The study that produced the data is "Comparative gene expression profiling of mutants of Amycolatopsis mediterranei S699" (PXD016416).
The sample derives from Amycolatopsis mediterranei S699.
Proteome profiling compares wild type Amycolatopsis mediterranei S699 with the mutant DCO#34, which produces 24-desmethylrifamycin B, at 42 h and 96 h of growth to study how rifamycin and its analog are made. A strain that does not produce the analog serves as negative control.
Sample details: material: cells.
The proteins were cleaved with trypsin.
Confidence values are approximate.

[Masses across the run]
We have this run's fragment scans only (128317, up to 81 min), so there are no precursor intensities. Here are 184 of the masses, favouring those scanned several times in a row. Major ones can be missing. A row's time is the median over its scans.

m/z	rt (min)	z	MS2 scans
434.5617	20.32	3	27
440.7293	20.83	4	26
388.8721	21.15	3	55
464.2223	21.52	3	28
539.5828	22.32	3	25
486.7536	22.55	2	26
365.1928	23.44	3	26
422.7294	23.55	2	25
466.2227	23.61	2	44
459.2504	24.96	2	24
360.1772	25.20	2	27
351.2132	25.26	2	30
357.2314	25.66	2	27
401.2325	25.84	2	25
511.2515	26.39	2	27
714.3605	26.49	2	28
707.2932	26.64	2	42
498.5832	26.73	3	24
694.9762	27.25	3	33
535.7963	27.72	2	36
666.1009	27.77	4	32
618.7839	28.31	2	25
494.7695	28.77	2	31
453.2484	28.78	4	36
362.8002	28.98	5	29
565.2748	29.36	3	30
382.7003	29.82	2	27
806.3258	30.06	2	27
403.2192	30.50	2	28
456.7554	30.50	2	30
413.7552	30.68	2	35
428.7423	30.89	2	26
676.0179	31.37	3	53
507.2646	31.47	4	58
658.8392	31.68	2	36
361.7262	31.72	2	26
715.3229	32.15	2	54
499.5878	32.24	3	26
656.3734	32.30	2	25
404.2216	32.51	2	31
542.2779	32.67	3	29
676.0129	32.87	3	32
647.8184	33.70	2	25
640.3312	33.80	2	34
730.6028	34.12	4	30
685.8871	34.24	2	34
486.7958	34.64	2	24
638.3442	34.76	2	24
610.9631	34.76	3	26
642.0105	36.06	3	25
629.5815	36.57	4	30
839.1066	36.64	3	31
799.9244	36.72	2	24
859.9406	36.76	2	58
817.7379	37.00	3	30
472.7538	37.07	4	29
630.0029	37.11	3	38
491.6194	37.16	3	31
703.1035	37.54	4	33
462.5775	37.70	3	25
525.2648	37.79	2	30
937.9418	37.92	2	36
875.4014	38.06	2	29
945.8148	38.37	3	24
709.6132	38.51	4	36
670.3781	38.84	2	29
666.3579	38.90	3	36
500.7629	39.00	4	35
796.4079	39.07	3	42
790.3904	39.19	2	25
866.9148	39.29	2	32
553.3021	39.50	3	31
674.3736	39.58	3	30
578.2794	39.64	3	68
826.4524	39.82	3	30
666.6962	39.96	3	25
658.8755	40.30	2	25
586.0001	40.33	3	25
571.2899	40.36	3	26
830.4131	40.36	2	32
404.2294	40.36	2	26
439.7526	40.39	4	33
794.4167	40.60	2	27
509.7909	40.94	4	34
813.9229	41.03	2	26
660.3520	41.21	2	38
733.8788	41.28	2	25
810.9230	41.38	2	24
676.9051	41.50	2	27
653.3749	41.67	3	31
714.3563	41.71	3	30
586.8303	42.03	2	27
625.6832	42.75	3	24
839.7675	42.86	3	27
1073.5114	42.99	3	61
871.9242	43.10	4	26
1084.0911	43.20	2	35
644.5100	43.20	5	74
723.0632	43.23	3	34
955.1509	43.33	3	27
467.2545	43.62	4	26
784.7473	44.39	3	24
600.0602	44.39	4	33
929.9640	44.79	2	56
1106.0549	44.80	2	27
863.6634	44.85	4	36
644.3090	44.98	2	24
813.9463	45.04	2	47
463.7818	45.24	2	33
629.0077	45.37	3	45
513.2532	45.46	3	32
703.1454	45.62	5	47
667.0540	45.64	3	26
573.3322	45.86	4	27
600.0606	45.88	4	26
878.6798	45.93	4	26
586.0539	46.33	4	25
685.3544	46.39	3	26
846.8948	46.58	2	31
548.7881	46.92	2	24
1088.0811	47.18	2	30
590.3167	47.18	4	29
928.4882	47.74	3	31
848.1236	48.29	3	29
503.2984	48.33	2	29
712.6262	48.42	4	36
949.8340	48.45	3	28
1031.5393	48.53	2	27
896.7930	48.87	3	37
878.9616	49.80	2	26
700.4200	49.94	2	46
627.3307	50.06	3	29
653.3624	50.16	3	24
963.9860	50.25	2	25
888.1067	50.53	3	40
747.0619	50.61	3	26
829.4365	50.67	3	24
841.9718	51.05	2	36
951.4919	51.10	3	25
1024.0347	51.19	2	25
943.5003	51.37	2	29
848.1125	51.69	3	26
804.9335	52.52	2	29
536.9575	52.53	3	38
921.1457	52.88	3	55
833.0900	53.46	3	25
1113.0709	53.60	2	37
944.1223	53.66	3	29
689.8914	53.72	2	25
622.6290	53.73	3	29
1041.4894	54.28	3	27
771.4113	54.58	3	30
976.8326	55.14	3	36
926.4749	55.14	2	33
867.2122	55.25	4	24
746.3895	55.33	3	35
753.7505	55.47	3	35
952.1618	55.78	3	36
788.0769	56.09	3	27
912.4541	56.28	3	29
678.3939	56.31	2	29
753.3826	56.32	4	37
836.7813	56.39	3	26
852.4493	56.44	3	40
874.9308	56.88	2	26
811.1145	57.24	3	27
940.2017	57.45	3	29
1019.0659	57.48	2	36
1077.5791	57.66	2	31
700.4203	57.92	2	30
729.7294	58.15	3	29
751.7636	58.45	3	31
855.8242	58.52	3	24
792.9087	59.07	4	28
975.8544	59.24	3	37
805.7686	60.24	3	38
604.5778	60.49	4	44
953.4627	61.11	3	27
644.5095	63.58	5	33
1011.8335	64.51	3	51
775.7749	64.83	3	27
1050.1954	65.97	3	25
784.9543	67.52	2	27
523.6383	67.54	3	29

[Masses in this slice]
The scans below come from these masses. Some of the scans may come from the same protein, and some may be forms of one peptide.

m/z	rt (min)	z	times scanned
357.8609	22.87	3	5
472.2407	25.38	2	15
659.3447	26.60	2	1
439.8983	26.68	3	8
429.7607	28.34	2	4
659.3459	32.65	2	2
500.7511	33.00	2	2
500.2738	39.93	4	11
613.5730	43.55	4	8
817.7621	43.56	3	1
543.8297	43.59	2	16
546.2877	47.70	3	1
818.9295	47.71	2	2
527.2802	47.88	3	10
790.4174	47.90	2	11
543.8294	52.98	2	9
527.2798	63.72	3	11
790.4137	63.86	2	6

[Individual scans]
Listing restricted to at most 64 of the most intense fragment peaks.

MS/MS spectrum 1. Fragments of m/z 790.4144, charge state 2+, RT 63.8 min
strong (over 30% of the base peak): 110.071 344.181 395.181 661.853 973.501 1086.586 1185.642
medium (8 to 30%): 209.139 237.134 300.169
Peak annotations:
  1185.642 y11
  661.853 y12^2 +H
  395.181 b3 +AWH
  209.139 HV-CO internal
  237.134 HV internal
  110.071 imm H
Peptide call: AWHVIDAEDVVLGR, 90%
Source protein: Large ribosomal subunit protein uL13 (rplM, A0A9R0NRE3)

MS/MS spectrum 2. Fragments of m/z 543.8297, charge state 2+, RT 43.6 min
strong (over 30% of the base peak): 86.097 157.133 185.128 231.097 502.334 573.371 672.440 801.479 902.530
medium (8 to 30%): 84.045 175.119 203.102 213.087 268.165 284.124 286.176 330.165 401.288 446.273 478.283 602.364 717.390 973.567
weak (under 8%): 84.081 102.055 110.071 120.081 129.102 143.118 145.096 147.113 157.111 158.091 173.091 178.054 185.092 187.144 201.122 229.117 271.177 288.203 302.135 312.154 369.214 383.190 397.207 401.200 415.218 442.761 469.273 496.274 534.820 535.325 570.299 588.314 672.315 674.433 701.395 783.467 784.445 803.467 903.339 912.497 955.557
Peak annotations:
  175.119 y1 +R
  288.203 y2 +L
  401.288 y3 +L
  502.334 y4 +T
  573.371 y5 +A
  672.440 y6 +V
  801.479 y7 +E
  902.530 y8 +T
  973.567 y9 +A
  185.128 b2 +LA
  286.176 b3 +T
  415.218 b4 +E
  158.091 y1-NH3
  271.177 y2-NH3
  783.467 y7-H2O
  442.761 y8-H2O^2
  955.557 y9-H2O
  478.283 y9-H2O^2
  268.165 b3-H2O
  397.207 b4-H2O
  496.274 b5-H2O
  157.133 a2
  534.820 p-H2O^2
  145.096 AT-CO internal
  173.091 AT internal
  201.122 EV-CO internal
  203.102 TE-CO internal
  213.087 TE-H2O internal
  229.117 EV internal
  231.097 TE internal
  284.124 ATE-H2O internal
  302.135 ATE internal
  312.154 TEV-H2O internal
  330.165 TEV internal
  401.200 ATEV internal
  84.045 imm E-H2O
  86.097 imm L/I
  102.055 imm E
  535.325 p-H2O^2 iso1
Peptide call: LATEVATLLR, 99%
Source protein: Large ribosomal subunit protein uL13 (rplM, A0A9R0NRE3)
Apparently also in the isolation window: KFGGPTITLDGVTVAR, charge 3, m/z 544.64; its peaks: y4 446.273, b6 588.314, y6 602.364, b7 701.395, y7 717.390

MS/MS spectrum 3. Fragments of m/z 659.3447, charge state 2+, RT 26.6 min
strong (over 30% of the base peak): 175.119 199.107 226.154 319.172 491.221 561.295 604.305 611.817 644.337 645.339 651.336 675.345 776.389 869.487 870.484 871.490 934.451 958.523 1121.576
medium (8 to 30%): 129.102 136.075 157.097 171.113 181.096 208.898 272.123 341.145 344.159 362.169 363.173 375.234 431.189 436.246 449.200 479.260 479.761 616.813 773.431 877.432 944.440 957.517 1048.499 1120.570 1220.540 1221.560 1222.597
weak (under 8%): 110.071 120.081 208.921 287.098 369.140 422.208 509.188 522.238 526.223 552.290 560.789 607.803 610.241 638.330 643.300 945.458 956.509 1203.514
Peak annotations:
  175.119 y1 +R
  375.234 y3 +VT
  644.337 y6 +PGD
  869.487 y8 +PK
  956.509 y9 +S
  199.107 b2 +PT
  362.169 b3 +Y
  449.200 b4 +S
  181.096 b2-H2O
  344.159 b3-H2O
  431.189 b4-H2O
  171.113 a2
  136.075 imm Y
Peptide call: PTYSPKPGDVTR, 99%
Source protein: Large ribosomal subunit protein uL13 (rplM, A0A9R0NRE3)
Apparently also in the isolation window: VGDNGTTALGDGSR, charge 2, m/z 660.31; its peaks: b2 157.097, b3 272.123, y3 319.172, y5 491.221, y6 604.305, y7 675.345, y8 776.389, y9 877.432, y10 934.451, y11 1048.499, y13 1220.540

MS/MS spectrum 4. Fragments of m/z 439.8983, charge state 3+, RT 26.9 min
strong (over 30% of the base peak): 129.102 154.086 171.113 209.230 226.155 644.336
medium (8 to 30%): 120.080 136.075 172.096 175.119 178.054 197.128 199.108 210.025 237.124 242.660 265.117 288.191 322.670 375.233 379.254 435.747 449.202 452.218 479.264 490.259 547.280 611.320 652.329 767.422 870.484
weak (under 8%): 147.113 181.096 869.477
Same neutral mass as scan 3, at another charge and at about the same time. The peaks in common include scan 3's b2, b4, y1, y3, y6 and y8.
Peak annotations:
  175.119 y1 +R
  375.233 y3 +VT
  490.259 y4 +D
  547.280 y5 +G
  644.336 y6 +P
  322.670 y6^2
  869.477 y8 +PK
  199.108 b2 +PT
  449.202 b4 +YS
  237.124 y4-NH3^2
  181.096 b2-H2O
  171.113 a2
  136.075 imm Y
Peptide call: PTYSPKPGDVTR, 99%
Source protein: Large ribosomal subunit protein uL13 (rplM, A0A9R0NRE3)

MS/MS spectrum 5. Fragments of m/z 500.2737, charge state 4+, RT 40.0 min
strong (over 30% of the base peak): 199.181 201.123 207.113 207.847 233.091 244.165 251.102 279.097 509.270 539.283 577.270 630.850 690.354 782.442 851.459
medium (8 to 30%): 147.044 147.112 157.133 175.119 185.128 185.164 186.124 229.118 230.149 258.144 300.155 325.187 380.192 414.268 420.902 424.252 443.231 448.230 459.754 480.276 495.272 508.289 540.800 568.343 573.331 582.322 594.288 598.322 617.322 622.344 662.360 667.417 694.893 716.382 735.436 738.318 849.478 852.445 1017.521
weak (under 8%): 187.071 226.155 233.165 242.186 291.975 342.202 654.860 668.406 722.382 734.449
Peak annotations:
  147.112 y1 +K
  851.459 y7
  540.800 y9^2 +TK
  598.322 y10^2 +D
  654.860 y11^2 +L
  448.230 b4
  577.270 b5 +E
  690.354 b6 +L
  258.144 y2-H2O
  662.360 a6
Peptide call: RSFGELLDTKPEHLVEK, 90%
Source protein: Large ribosomal subunit protein uL13 (rplM, A0A9R0NRE3)

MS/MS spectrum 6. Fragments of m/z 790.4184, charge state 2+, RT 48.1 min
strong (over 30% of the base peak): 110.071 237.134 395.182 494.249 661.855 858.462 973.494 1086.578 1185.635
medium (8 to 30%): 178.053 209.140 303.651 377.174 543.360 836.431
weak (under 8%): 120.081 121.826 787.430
Same precursor as scan 1, but 16 min earlier. The peaks in common include scan 1's b3, y11 and y12^2.
Peak annotations:
  543.360 y5
  787.430 y7 +ED
  858.462 y8 +A
  973.494 y9 +D
  1086.578 y10 +I
  1185.635 y11 +V
  661.855 y12^2 +H
  395.182 b3 +AWH
  494.249 b4 +V
  377.174 b3-H2O
  209.140 HV-CO internal
  237.134 HV internal
  110.071 imm H
Peptide call: AWHVIDAEDVVLGR, 99%
Source protein: Large ribosomal subunit protein uL13 (rplM, A0A9R0NRE3)

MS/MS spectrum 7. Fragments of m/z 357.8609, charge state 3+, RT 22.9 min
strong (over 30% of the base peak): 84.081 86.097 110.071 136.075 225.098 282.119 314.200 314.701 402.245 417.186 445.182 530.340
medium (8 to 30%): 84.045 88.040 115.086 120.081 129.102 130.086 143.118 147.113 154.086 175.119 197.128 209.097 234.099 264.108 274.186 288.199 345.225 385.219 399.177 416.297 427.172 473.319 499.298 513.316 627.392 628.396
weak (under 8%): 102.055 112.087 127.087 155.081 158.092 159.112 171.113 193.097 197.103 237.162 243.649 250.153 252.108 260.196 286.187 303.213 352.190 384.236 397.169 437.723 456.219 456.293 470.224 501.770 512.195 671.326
Peak annotations:
  147.113 y1 +K
  303.213 y2 +R
  416.297 y3 +L
  473.319 y4 +G
  237.162 y4^2
  530.340 y5 +G
  627.392 y6 +P
  314.200 y6^2
  225.098 b2 +HS
  282.119 b3 +G
  445.182 b4 +Y
  129.102 y1-H2O
  130.086 y1-NH3
  286.187 y2-NH3
  456.293 y4-NH3
  513.316 y5-NH3
  264.108 b3-H2O
  427.172 b4-H2O
  197.103 a2
  417.186 a4
  127.087 PG-CO internal
  143.118 GL-CO internal
  155.081 PG internal
  171.113 GL internal
  384.236 GGLR internal
  84.081 imm K-NH3
  86.097 imm L/I
  110.071 imm H
  112.087 imm R-NH3
  136.075 imm Y
Peptide call: HSGYPGGLRK, 99%
Source protein: Large ribosomal subunit protein uL13 (rplM, A0A9R0NRE3)

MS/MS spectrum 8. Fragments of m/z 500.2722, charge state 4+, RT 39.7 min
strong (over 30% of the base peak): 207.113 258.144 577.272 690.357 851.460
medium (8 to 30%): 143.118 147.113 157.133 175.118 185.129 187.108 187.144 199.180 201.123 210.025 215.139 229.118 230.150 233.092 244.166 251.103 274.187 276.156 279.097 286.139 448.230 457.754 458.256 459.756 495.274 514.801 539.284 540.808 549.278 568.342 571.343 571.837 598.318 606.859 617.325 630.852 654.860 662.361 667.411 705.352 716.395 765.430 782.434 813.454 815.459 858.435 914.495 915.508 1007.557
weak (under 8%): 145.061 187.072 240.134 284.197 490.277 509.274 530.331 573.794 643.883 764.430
The same precursor as scan 5 and at about the same time. The peaks in common include that scan's b4, b5, b6, y1, y7, y9^2, y10^2 and y11^2.
Peak annotations:
  147.113 y1 +K
  276.156 y2 +E
  851.460 y7
  490.277 y8^2 +K
  540.808 y9^2 +T
  598.318 y10^2 +D
  654.860 y11^2 +L
  448.230 b4
  577.272 b5 +E
  690.357 b6 +L
  258.144 y2-H2O
  549.278 a5
  662.361 a6
  705.352 PEHLVE internal
Peptide call: RSFGELLDTKPEHLVEK, 99%
Source protein: Large ribosomal subunit protein uL13 (rplM, A0A9R0NRE3)

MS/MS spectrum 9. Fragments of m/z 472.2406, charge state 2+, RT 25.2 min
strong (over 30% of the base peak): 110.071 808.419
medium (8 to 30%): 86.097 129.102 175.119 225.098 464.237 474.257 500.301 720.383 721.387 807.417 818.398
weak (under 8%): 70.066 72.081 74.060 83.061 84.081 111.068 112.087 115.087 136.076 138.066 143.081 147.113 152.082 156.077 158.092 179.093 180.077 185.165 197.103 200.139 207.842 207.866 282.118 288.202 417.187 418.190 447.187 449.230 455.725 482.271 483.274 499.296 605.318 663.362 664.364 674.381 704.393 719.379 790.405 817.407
Relative to scan 7, this peptide measures about 128.09 Da lighter. The peaks in common include that scan's b2 and b3. Shifted by that mass: scan 7's y2 to 175.119 (y1 here), y3 to 288.202 (y2 here), y6 to 499.296 (y5 here).
Peak annotations:
  175.119 y1 +R
  288.202 y2 +L
  499.296 y5 +PGG
  719.379 y7 +GY
  225.098 b2 +HS
  282.118 b3 +G
  158.092 y1-NH3
  482.271 y5-NH3
  197.103 a2
  70.066 imm P
  86.097 imm L/I
  110.071 imm H
  112.087 imm R-NH3
  136.076 imm Y
Peptide call: HSGYPGGLR, 99%
Source protein: Large ribosomal subunit protein uL13 (rplM, A0A9R0NRE3)

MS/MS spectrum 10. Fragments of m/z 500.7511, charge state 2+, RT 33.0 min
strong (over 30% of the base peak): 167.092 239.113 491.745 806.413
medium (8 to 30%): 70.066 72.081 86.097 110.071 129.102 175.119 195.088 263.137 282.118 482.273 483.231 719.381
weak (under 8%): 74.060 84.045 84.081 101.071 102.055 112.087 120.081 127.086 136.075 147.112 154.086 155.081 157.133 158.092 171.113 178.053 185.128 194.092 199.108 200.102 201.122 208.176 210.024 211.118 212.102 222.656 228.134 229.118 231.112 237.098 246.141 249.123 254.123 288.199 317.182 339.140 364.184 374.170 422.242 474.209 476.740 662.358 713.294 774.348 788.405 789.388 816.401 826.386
Against scan 9, this peptide measures about 57.02 Da heavier. Shared peaks include scan 9's y1, y2 and y7. Moved by the same mass: that scan's b2 to 282.118, b3 to 339.140.
Peak annotations:
  175.119 y1 +R
  288.199 y2 +L
  662.358 y6
  719.381 y7 +G
  806.413 y8 +S
  282.118 b2 +H[Carbamidomethyl]S
  339.140 b3 +G
  713.294 b7
  826.386 b8 +L
  158.092 y1-NH3
  482.273 y5-NH3
  788.405 y8-H2O
  789.388 y8-NH3
  167.092 a1
  254.123 a2
  491.745 p-H2O^2
  127.086 PG-CO internal
  155.081 PG internal
  171.113 GL internal
  212.102 PGG internal
  228.134 GGL internal
  70.066 imm P
  86.097 imm L/I
  110.071 imm H
  112.087 imm R-NH3
  136.075 imm Y
Peptide call: H[Carbamidomethyl]SGYPGGLR, 80%; else [Carbamidomethyl]-HSGYPGGLR, 10%
The doubt is over which residue is modified.
Source protein: Large ribosomal subunit protein uL13 (rplM, A0A9R0NRE3)

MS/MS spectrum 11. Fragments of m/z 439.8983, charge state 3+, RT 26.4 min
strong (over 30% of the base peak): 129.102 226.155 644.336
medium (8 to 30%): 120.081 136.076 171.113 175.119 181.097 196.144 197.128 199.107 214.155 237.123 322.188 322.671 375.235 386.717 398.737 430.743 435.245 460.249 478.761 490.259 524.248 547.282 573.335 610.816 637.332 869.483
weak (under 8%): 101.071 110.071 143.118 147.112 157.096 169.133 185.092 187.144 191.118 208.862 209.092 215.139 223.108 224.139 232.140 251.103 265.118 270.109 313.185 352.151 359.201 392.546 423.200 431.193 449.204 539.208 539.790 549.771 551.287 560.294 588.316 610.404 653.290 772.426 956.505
The same precursor as scan 4 and at about the same time. Recurring here: that scan's b4, y1, y3, y4, y5, y6, y6^2 and y8.
Peak annotations:
  175.119 y1 +R
  375.235 y3 +VT
  490.259 y4 +D
  547.282 y5 +G
  644.336 y6 +P
  322.671 y6^2
  772.426 y7 +K
  386.717 y7^2
  869.483 y8 +P
  435.245 y8^2
  478.761 y9^2 +S
  560.294 y10^2 +Y
  610.816 y11^2 +T
  199.107 b2 +PT
  449.204 b4 +YS
  237.123 y4-NH3^2
  551.287 y10-H2O^2
  181.097 b2-H2O
  431.193 b4-H2O
  171.113 a2
  157.096 SP-CO internal
  185.092 SP internal
  223.108 YS-CO internal
  226.155 PK internal
  251.103 YS internal
  265.118 TY internal
  270.109 PGD internal
  313.185 SPK internal
  352.151 TYS internal
  136.076 imm Y
Peptide call: PTYSPKPGDVTR, 99%
Source protein: Large ribosomal subunit protein uL13 (rplM, A0A9R0NRE3)

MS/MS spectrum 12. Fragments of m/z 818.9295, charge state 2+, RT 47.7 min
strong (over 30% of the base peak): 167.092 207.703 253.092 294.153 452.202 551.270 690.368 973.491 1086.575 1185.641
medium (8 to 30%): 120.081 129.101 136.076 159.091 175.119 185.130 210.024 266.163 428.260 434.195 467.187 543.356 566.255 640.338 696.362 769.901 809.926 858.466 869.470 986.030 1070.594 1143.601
Against scan 6, the neutral mass is about 57.02 Da heavier. Recurring here: scan 6's y5, y8, y9, y10 and y11. Shifted by that mass, divided by the ion's charge: scan 6's b3 to 452.202, b4 to 551.270, y12^2 to 690.368.
Peak annotations:
  175.119 y1 +R
  543.356 y5
  858.466 y8 +AED
  973.491 y9 +D
  1086.575 y10 +I
  1185.641 y11 +V
  690.368 y12^2 +H[Carbamidomethyl]
  452.202 b3 +AWH[Carbamidomethyl]
  551.270 b4 +V
  434.195 b3-H2O
  294.153 H[Carbamidomethyl]V internal
  159.091 imm W
Peptide call: AWH[Carbamidomethyl]VIDAEDVVLGR, 90%
Source protein: Large ribosomal subunit protein uL13 (rplM, A0A9R0NRE3)

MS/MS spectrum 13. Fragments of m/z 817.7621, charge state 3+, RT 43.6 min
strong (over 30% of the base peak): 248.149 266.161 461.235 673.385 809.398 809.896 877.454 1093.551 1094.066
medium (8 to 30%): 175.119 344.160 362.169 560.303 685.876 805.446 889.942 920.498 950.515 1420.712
Peak annotations:
  461.235 y4
  560.303 y5 +V
  673.385 y6 +I
  1420.712 y13
  877.454 y16^2 +PHV
  1093.551 y20^2
  266.161 b2 +HK
  889.942 b16^2
  248.149 b2-H2O
  344.160 PTY-H2O internal
  362.169 PTY internal
Peptide call: HKPTYAPHVDTGDFVIIVNAEK, 90%
Source protein: Large ribosomal subunit protein uL13 (rplM, A0A9R0NRE3)

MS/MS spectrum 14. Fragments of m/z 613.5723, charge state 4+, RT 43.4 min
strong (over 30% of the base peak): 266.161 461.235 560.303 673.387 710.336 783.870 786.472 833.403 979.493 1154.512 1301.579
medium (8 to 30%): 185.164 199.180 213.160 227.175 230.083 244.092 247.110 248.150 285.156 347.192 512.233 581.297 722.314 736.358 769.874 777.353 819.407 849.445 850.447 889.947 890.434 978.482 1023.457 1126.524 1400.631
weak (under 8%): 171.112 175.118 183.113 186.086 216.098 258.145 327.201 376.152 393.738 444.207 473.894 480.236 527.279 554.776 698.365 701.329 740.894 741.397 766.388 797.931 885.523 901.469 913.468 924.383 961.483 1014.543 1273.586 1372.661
Same neutral mass as scan 13, at another charge and at about the same time. The peaks in common include that scan's b2, b16^2, y4, y5 and y6.
Peak annotations:
  347.192 y3 +AEK
  461.235 y4 +N
  560.303 y5 +V
  673.387 y6 +I
  786.472 y7 +I
  393.738 y7^2
  266.161 b2 +HK
  698.365 b6
  710.336 b13^2
  473.894 b13^3
  783.870 b14^2 +F
  833.403 b15^2 +V
  889.947 b16^2 +I
  258.145 y2-H2O
  444.207 y4-NH3
  248.150 b2-H2O
  701.329 b13-H2O^2
  185.164 VI-CO internal
  186.086 NA internal
  199.180 II-CO internal
  213.160 VI internal
  227.175 II internal
  285.156 VNA internal
  327.201 KPT internal
Peptide call: HKPTYAPHVDTGDFVIIVNAEK, 90%
Source protein: Large ribosomal subunit protein uL13 (rplM, A0A9R0NRE3)
Apparently also in the isolation window: VM[Oxidation]ELDRFDLA, charge 2, m/z 612.80; its peaks: b2 247.110, b3 376.152, y6 736.358, y7 849.445, y8 978.482

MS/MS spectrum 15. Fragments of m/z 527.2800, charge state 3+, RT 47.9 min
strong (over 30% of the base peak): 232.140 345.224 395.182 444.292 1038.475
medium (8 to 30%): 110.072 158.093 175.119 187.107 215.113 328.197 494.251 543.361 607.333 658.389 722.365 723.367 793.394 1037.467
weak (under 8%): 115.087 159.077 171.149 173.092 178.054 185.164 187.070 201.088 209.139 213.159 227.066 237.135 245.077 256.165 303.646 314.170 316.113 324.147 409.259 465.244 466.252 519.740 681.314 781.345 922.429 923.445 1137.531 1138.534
Same neutral mass as scan 6, in a different charge state and at about the same time. Recurring here: that scan's b3, b4 and y5.
Peak annotations:
  175.119 y1 +R
  232.140 y2 +G
  345.224 y3 +L
  444.292 y4 +V
  543.361 y5 +V
  658.389 y6 +D
  395.182 b3 +AWH
  494.251 b4 +V
  607.333 b5 +I
  722.365 b6 +D
  793.394 b7 +A
  1037.467 b9 +ED
  158.093 y1-NH3
  215.113 y2-NH3
  328.197 y3-NH3
  466.252 a4
  159.077 DA-CO internal
  173.092 AE-CO internal
  185.164 VI-CO internal
  187.070 DA internal
  201.088 AE internal
  209.139 HV-CO internal
  213.159 VI internal
  227.066 ED-H2O internal
  237.135 HV internal
  245.077 ED internal
  314.170 DVV internal
  316.113 DAE internal
  324.147 WH internal
  465.244 HVID internal
  110.072 imm H
Peptide call: AWHVIDAEDVVLGR, 99%
Source protein: Large ribosomal subunit protein uL13 (rplM, A0A9R0NRE3)

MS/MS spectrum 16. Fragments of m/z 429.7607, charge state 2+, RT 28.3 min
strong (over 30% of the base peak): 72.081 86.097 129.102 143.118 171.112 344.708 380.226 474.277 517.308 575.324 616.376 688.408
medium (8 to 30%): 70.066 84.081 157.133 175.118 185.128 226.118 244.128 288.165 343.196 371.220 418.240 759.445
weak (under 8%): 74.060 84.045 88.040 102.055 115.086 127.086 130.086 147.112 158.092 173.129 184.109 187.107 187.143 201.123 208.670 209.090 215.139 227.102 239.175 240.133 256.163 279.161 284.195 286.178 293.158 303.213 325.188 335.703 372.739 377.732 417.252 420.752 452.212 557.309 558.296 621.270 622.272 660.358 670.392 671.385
Peak annotations:
  175.118 y1 +R
  303.213 y2 +K
  417.252 y3 +N
  474.277 y4 +G
  575.324 y5 +T
  288.165 y5^2
  688.408 y6 +L
  344.708 y6^2
  759.445 y7 +A
  380.226 y7^2
  171.112 b2 +VA
  284.195 b3 +L
  158.092 y1-NH3
  557.309 y5-H2O
  558.296 y5-NH3
  279.161 y5-H2O^2
  670.392 y6-H2O
  671.385 y6-NH3
  335.703 y6-H2O^2
  371.220 y7-H2O^2
  143.118 a2
  420.752 p-H2O^2
  157.133 AL-CO internal
  185.128 AL internal
  187.143 LT-CO internal
  215.139 LT internal
  343.196 ALTG internal
  72.081 imm V
  74.060 imm T
  84.081 imm K-NH3
  86.097 imm L/I
Peptide call: VALTGNKR, 99%
Source protein: Large ribosomal subunit protein uL13 (rplM, A0A9R0NRE3)

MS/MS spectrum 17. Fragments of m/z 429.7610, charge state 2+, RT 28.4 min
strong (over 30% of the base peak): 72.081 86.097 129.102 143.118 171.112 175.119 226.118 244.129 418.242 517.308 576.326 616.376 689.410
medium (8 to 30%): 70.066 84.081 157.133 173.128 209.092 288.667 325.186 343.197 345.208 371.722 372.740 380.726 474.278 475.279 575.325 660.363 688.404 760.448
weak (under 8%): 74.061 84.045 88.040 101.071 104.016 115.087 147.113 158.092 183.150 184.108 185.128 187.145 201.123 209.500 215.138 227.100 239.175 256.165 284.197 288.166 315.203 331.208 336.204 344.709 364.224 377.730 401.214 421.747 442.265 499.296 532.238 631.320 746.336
The same precursor as scan 16 and at about the same time. The peaks in common include scan 16's b2, b3, y1, y4, y5, y5^2, y6 and y6^2.
Peak annotations:
  175.119 y1 +R
  474.278 y4 +GNK
  575.325 y5 +T
  288.166 y5^2
  688.404 y6 +L
  344.709 y6^2
  171.112 b2 +VA
  284.197 b3 +L
  442.265 b5 +TG
  158.092 y1-NH3
  143.118 a2
  343.197 ALTG internal
  401.214 TGNK internal
  72.081 imm V
  74.061 imm T
  84.081 imm K-NH3
  86.097 imm L/I
Peptide call: VALTGNKR, 98%
Source protein: Large ribosomal subunit protein uL13 (rplM, A0A9R0NRE3)

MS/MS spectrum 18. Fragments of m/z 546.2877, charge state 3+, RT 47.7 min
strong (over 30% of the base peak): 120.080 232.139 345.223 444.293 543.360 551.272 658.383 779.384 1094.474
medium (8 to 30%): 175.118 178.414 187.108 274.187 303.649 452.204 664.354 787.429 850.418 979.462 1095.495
The same neutral mass as scan 12, at another charge and at about the same time. A modification may sit on another residue here, which would move the fragments between the two sites. The peaks in common include that scan's b3, b4, y1 and y5.
Peak annotations:
  175.118 y1 +R
  232.139 y2 +G
  345.223 y3 +L
  444.293 y4 +V
  543.360 y5 +V
  658.383 y6 +D
  787.429 y7 +E
  452.204 b3 +[Carbamidomethyl]-AWH
  551.272 b4 +V
  664.354 b5 +I
  779.384 b6 +D
  850.418 b7 +A
  979.462 b8 +E
Peptide call: [Carbamidomethyl]-AWHVIDAEDVVLGR, 50%; else AWH[Carbamidomethyl]VIDAEDVVLGR, 20%
The doubt is over which residue is modified.
Source protein: Large ribosomal subunit protein uL13 (rplM, A0A9R0NRE3), if the peptide is right

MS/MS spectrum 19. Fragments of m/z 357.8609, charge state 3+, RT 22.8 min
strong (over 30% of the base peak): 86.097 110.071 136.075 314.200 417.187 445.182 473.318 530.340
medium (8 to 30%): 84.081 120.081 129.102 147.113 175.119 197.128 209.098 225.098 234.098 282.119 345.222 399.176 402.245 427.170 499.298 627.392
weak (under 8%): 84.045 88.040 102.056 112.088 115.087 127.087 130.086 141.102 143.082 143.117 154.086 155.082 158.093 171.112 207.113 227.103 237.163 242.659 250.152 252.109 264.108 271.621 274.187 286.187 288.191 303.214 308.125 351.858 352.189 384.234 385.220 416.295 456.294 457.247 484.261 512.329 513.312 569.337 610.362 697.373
Same precursor as scan 7 and at about the same time. Recurring here: that scan's y1, y2, y3, y4, y4^2, y5, y6 and y6^2.
Peak annotations:
  147.113 y1 +K
  303.214 y2 +R
  416.295 y3 +L
  473.318 y4 +G
  237.163 y4^2
  530.340 y5 +G
  627.392 y6 +P
  314.200 y6^2
  225.098 b2 +HS
  282.119 b3 +G
  445.182 b4 +Y
  271.621 b5^2 +P
  129.102 y1-H2O
  130.086 y1-NH3
  286.187 y2-NH3
  456.294 y4-NH3
  513.312 y5-NH3
  610.362 y6-NH3
  264.108 b3-H2O
  427.170 b4-H2O
  417.187 a4
  351.858 p-H2O^3
  352.189 p-NH3^3
  127.087 PG-CO internal
  143.117 GL-CO internal
  155.082 PG internal
  171.112 GL internal
  308.125 SGY internal
  384.234 GGLR internal
  84.081 imm K-NH3
  86.097 imm L/I
  110.071 imm H
  112.088 imm R-NH3
  136.075 imm Y
Peptide call: HSGYPGGLRK, 99%
Source protein: Large ribosomal subunit protein uL13 (rplM, A0A9R0NRE3)

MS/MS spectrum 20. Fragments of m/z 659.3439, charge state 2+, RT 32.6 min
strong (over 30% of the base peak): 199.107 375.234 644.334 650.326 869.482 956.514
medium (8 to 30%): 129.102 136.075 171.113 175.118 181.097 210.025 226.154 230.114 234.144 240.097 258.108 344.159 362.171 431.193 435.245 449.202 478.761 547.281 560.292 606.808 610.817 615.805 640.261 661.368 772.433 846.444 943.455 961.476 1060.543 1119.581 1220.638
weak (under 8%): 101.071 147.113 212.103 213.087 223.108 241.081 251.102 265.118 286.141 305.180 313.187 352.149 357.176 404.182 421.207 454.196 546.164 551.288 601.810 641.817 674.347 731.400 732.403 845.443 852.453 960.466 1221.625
The same neutral mass as scan 4, in a different charge state, but 6 min later. Shared peaks include that scan's b2, b4, y1, y3, y5, y6 and y8.
Peak annotations:
  175.118 y1 +R
  375.234 y3 +VT
  547.281 y5 +GD
  644.334 y6 +P
  772.433 y7 +K
  869.482 y8 +P
  435.245 y8^2
  956.514 y9 +S
  478.761 y9^2
  1119.581 y10 +Y
  560.292 y10^2
  610.817 y11^2 +T
  199.107 b2 +PT
  362.171 b3 +Y
  449.202 b4 +S
  674.347 b6 +PK
  943.455 b9 +PGD
  852.453 y8-NH3
  551.288 y10-H2O^2
  601.810 y11-H2O^2
  181.097 b2-H2O
  344.159 b3-H2O
  431.193 b4-H2O
  171.113 a2
  421.207 a4
  223.108 YS-CO internal
  226.154 PK internal
  251.102 YS internal
  265.118 TY internal
  313.187 SPK internal
  352.149 TYS internal
  136.075 imm Y
Peptide call: PTYSPKPGDVTR, 99%
Source protein: Large ribosomal subunit protein uL13 (rplM, A0A9R0NRE3)
Apparently also in the isolation window: QEVDNALNQASK, charge 2, m/z 658.83; its peaks: y1 147.113, y2 234.144, b2 258.108, y3 305.180, b3 357.176, y7 731.400, y8 845.443, y9 960.466

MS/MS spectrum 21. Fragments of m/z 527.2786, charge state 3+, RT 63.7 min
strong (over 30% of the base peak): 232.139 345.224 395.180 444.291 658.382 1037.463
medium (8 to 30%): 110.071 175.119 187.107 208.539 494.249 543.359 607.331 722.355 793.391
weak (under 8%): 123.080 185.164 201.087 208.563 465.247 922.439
Same precursor as scan 15, but 16 min later. Shared peaks include that scan's b7, b9, y1, y2, y3, y4, y5 and y6.
Peak annotations:
  175.119 y1 +R
  232.139 y2 +G
  345.224 y3 +L
  444.291 y4 +V
  543.359 y5 +V
  658.382 y6 +D
  395.180 b3 +AWH
  494.249 b4 +V
  607.331 b5 +I
  722.355 b6 +D
  793.391 b7 +A
  922.439 b8 +E
  1037.463 b9 +D
  201.087 AE internal
  110.071 imm H
Peptide call: AWHVIDAEDVVLGR, 99%
Source protein: Large ribosomal subunit protein uL13 (rplM, A0A9R0NRE3)

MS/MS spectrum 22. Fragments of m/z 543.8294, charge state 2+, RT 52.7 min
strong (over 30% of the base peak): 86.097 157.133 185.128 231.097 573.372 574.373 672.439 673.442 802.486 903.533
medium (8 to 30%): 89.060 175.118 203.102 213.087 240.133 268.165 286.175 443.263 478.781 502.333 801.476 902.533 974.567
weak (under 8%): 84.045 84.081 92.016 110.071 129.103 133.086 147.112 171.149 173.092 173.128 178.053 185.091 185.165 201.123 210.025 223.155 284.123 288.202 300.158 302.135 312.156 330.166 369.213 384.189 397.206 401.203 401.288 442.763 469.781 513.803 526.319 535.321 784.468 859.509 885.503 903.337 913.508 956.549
Same precursor as scan 2, but 9 min later. Recurring here: scan 2's y1, y2, y3, y4, y5, y6, y7 and y8.
Peak annotations:
  175.118 y1 +R
  288.202 y2 +L
  401.288 y3 +L
  502.333 y4 +T
  573.372 y5 +A
  672.439 y6 +V
  801.476 y7 +E
  902.533 y8 +T
  185.128 b2 +LA
  286.175 b3 +T
  885.503 y8-NH3
  442.763 y8-H2O^2
  268.165 b3-H2O
  397.206 b4-H2O
  157.133 a2
  173.092 AT internal
  203.102 TE-CO internal
  213.087 TE-H2O internal
  231.097 TE internal
  284.123 ATE-H2O internal
  302.135 ATE internal
  312.156 TEV-H2O internal
  330.166 TEV internal
  401.203 ATEV internal
  84.045 imm E-H2O
  86.097 imm L/I
Peptide call: LATEVATLLR, 99%
Source protein: Large ribosomal subunit protein uL13 (rplM, A0A9R0NRE3)

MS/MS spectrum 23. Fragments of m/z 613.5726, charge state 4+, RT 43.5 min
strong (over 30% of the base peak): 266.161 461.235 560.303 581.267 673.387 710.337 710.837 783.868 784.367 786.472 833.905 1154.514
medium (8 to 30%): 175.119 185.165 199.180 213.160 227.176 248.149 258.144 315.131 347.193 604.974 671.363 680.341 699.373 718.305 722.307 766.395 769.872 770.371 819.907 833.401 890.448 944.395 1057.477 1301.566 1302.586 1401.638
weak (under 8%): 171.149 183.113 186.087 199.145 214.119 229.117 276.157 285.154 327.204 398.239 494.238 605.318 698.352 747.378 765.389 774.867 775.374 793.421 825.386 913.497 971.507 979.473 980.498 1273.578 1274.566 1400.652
The same precursor as scan 14 and at about the same time. The peaks in common include scan 14's b13^2, b14^2, b15^2, y3, y4, y5, y6 and y7.
Peak annotations:
  276.157 y2 +EK
  347.193 y3 +A
  461.235 y4 +N
  560.303 y5 +V
  673.387 y6 +I
  786.472 y7 +I
  266.161 b2 +HK
  710.337 b13^2
  783.868 b14^2 +F
  833.401 b15^2 +V
  258.144 y2-H2O
  248.149 b2-H2O
  774.867 b14-H2O^2
  185.165 VI-CO internal
  186.087 NA internal
  199.180 II-CO internal
  213.160 VI internal
  214.119 VN internal
  227.176 II internal
  285.154 VNA internal
  315.131 NAE internal
  327.204 KPT internal
  398.239 IVNA internal
  710.837 b13^2 iso1
  775.374 b14-H2O^2 iso1
Peptide call: HKPTYAPHVDTGDFVIIVNAEK, 90%
Source protein: Large ribosomal subunit protein uL13 (rplM, A0A9R0NRE3)

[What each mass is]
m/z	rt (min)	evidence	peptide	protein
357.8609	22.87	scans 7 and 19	HSGYPGGLRK	rplM
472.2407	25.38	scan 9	HSGYPGGLR	rplM
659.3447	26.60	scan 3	PTYSPKPGDVTR	rplM
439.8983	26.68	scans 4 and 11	PTYSPKPGDVTR	rplM
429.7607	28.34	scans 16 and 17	VALTGNKR	rplM
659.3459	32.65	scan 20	PTYSPKPGDVTR	rplM
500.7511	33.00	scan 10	H[Carbamidomethyl]SGYPGGLR (site uncertain)	rplM
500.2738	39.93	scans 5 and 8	RSFGELLDTKPEHLVEK	rplM
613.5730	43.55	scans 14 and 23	HKPTYAPHVDTGDFVIIVNAEK	rplM
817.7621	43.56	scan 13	HKPTYAPHVDTGDFVIIVNAEK	rplM
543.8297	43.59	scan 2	LATEVATLLR	rplM
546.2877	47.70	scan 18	[Carbamidomethyl]-AWHVIDAEDVVLGR (uncertain)	rplM, if the peptide is right
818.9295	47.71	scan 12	AWH[Carbamidomethyl]VIDAEDVVLGR	rplM
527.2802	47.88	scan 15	AWHVIDAEDVVLGR	rplM
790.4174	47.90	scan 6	AWHVIDAEDVVLGR	rplM
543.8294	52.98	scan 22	LATEVATLLR	rplM
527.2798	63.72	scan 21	AWHVIDAEDVVLGR	rplM
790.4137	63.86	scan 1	AWHVIDAEDVVLGR	rplM

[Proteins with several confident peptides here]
- Scans 1, 2, 3, 4, 5, 6, 7, 8, 9, 10, 11, 12, 13, 14, 15, 16, 17, 19, 20, 21, 22 and 23: 8 peptides of Large ribosomal subunit protein uL13 (rplM, A0A9R0NRE3). These scans cover residues 2-37, 40-69 and 77-103 of its 150 residues. Scan 18 may belong here too.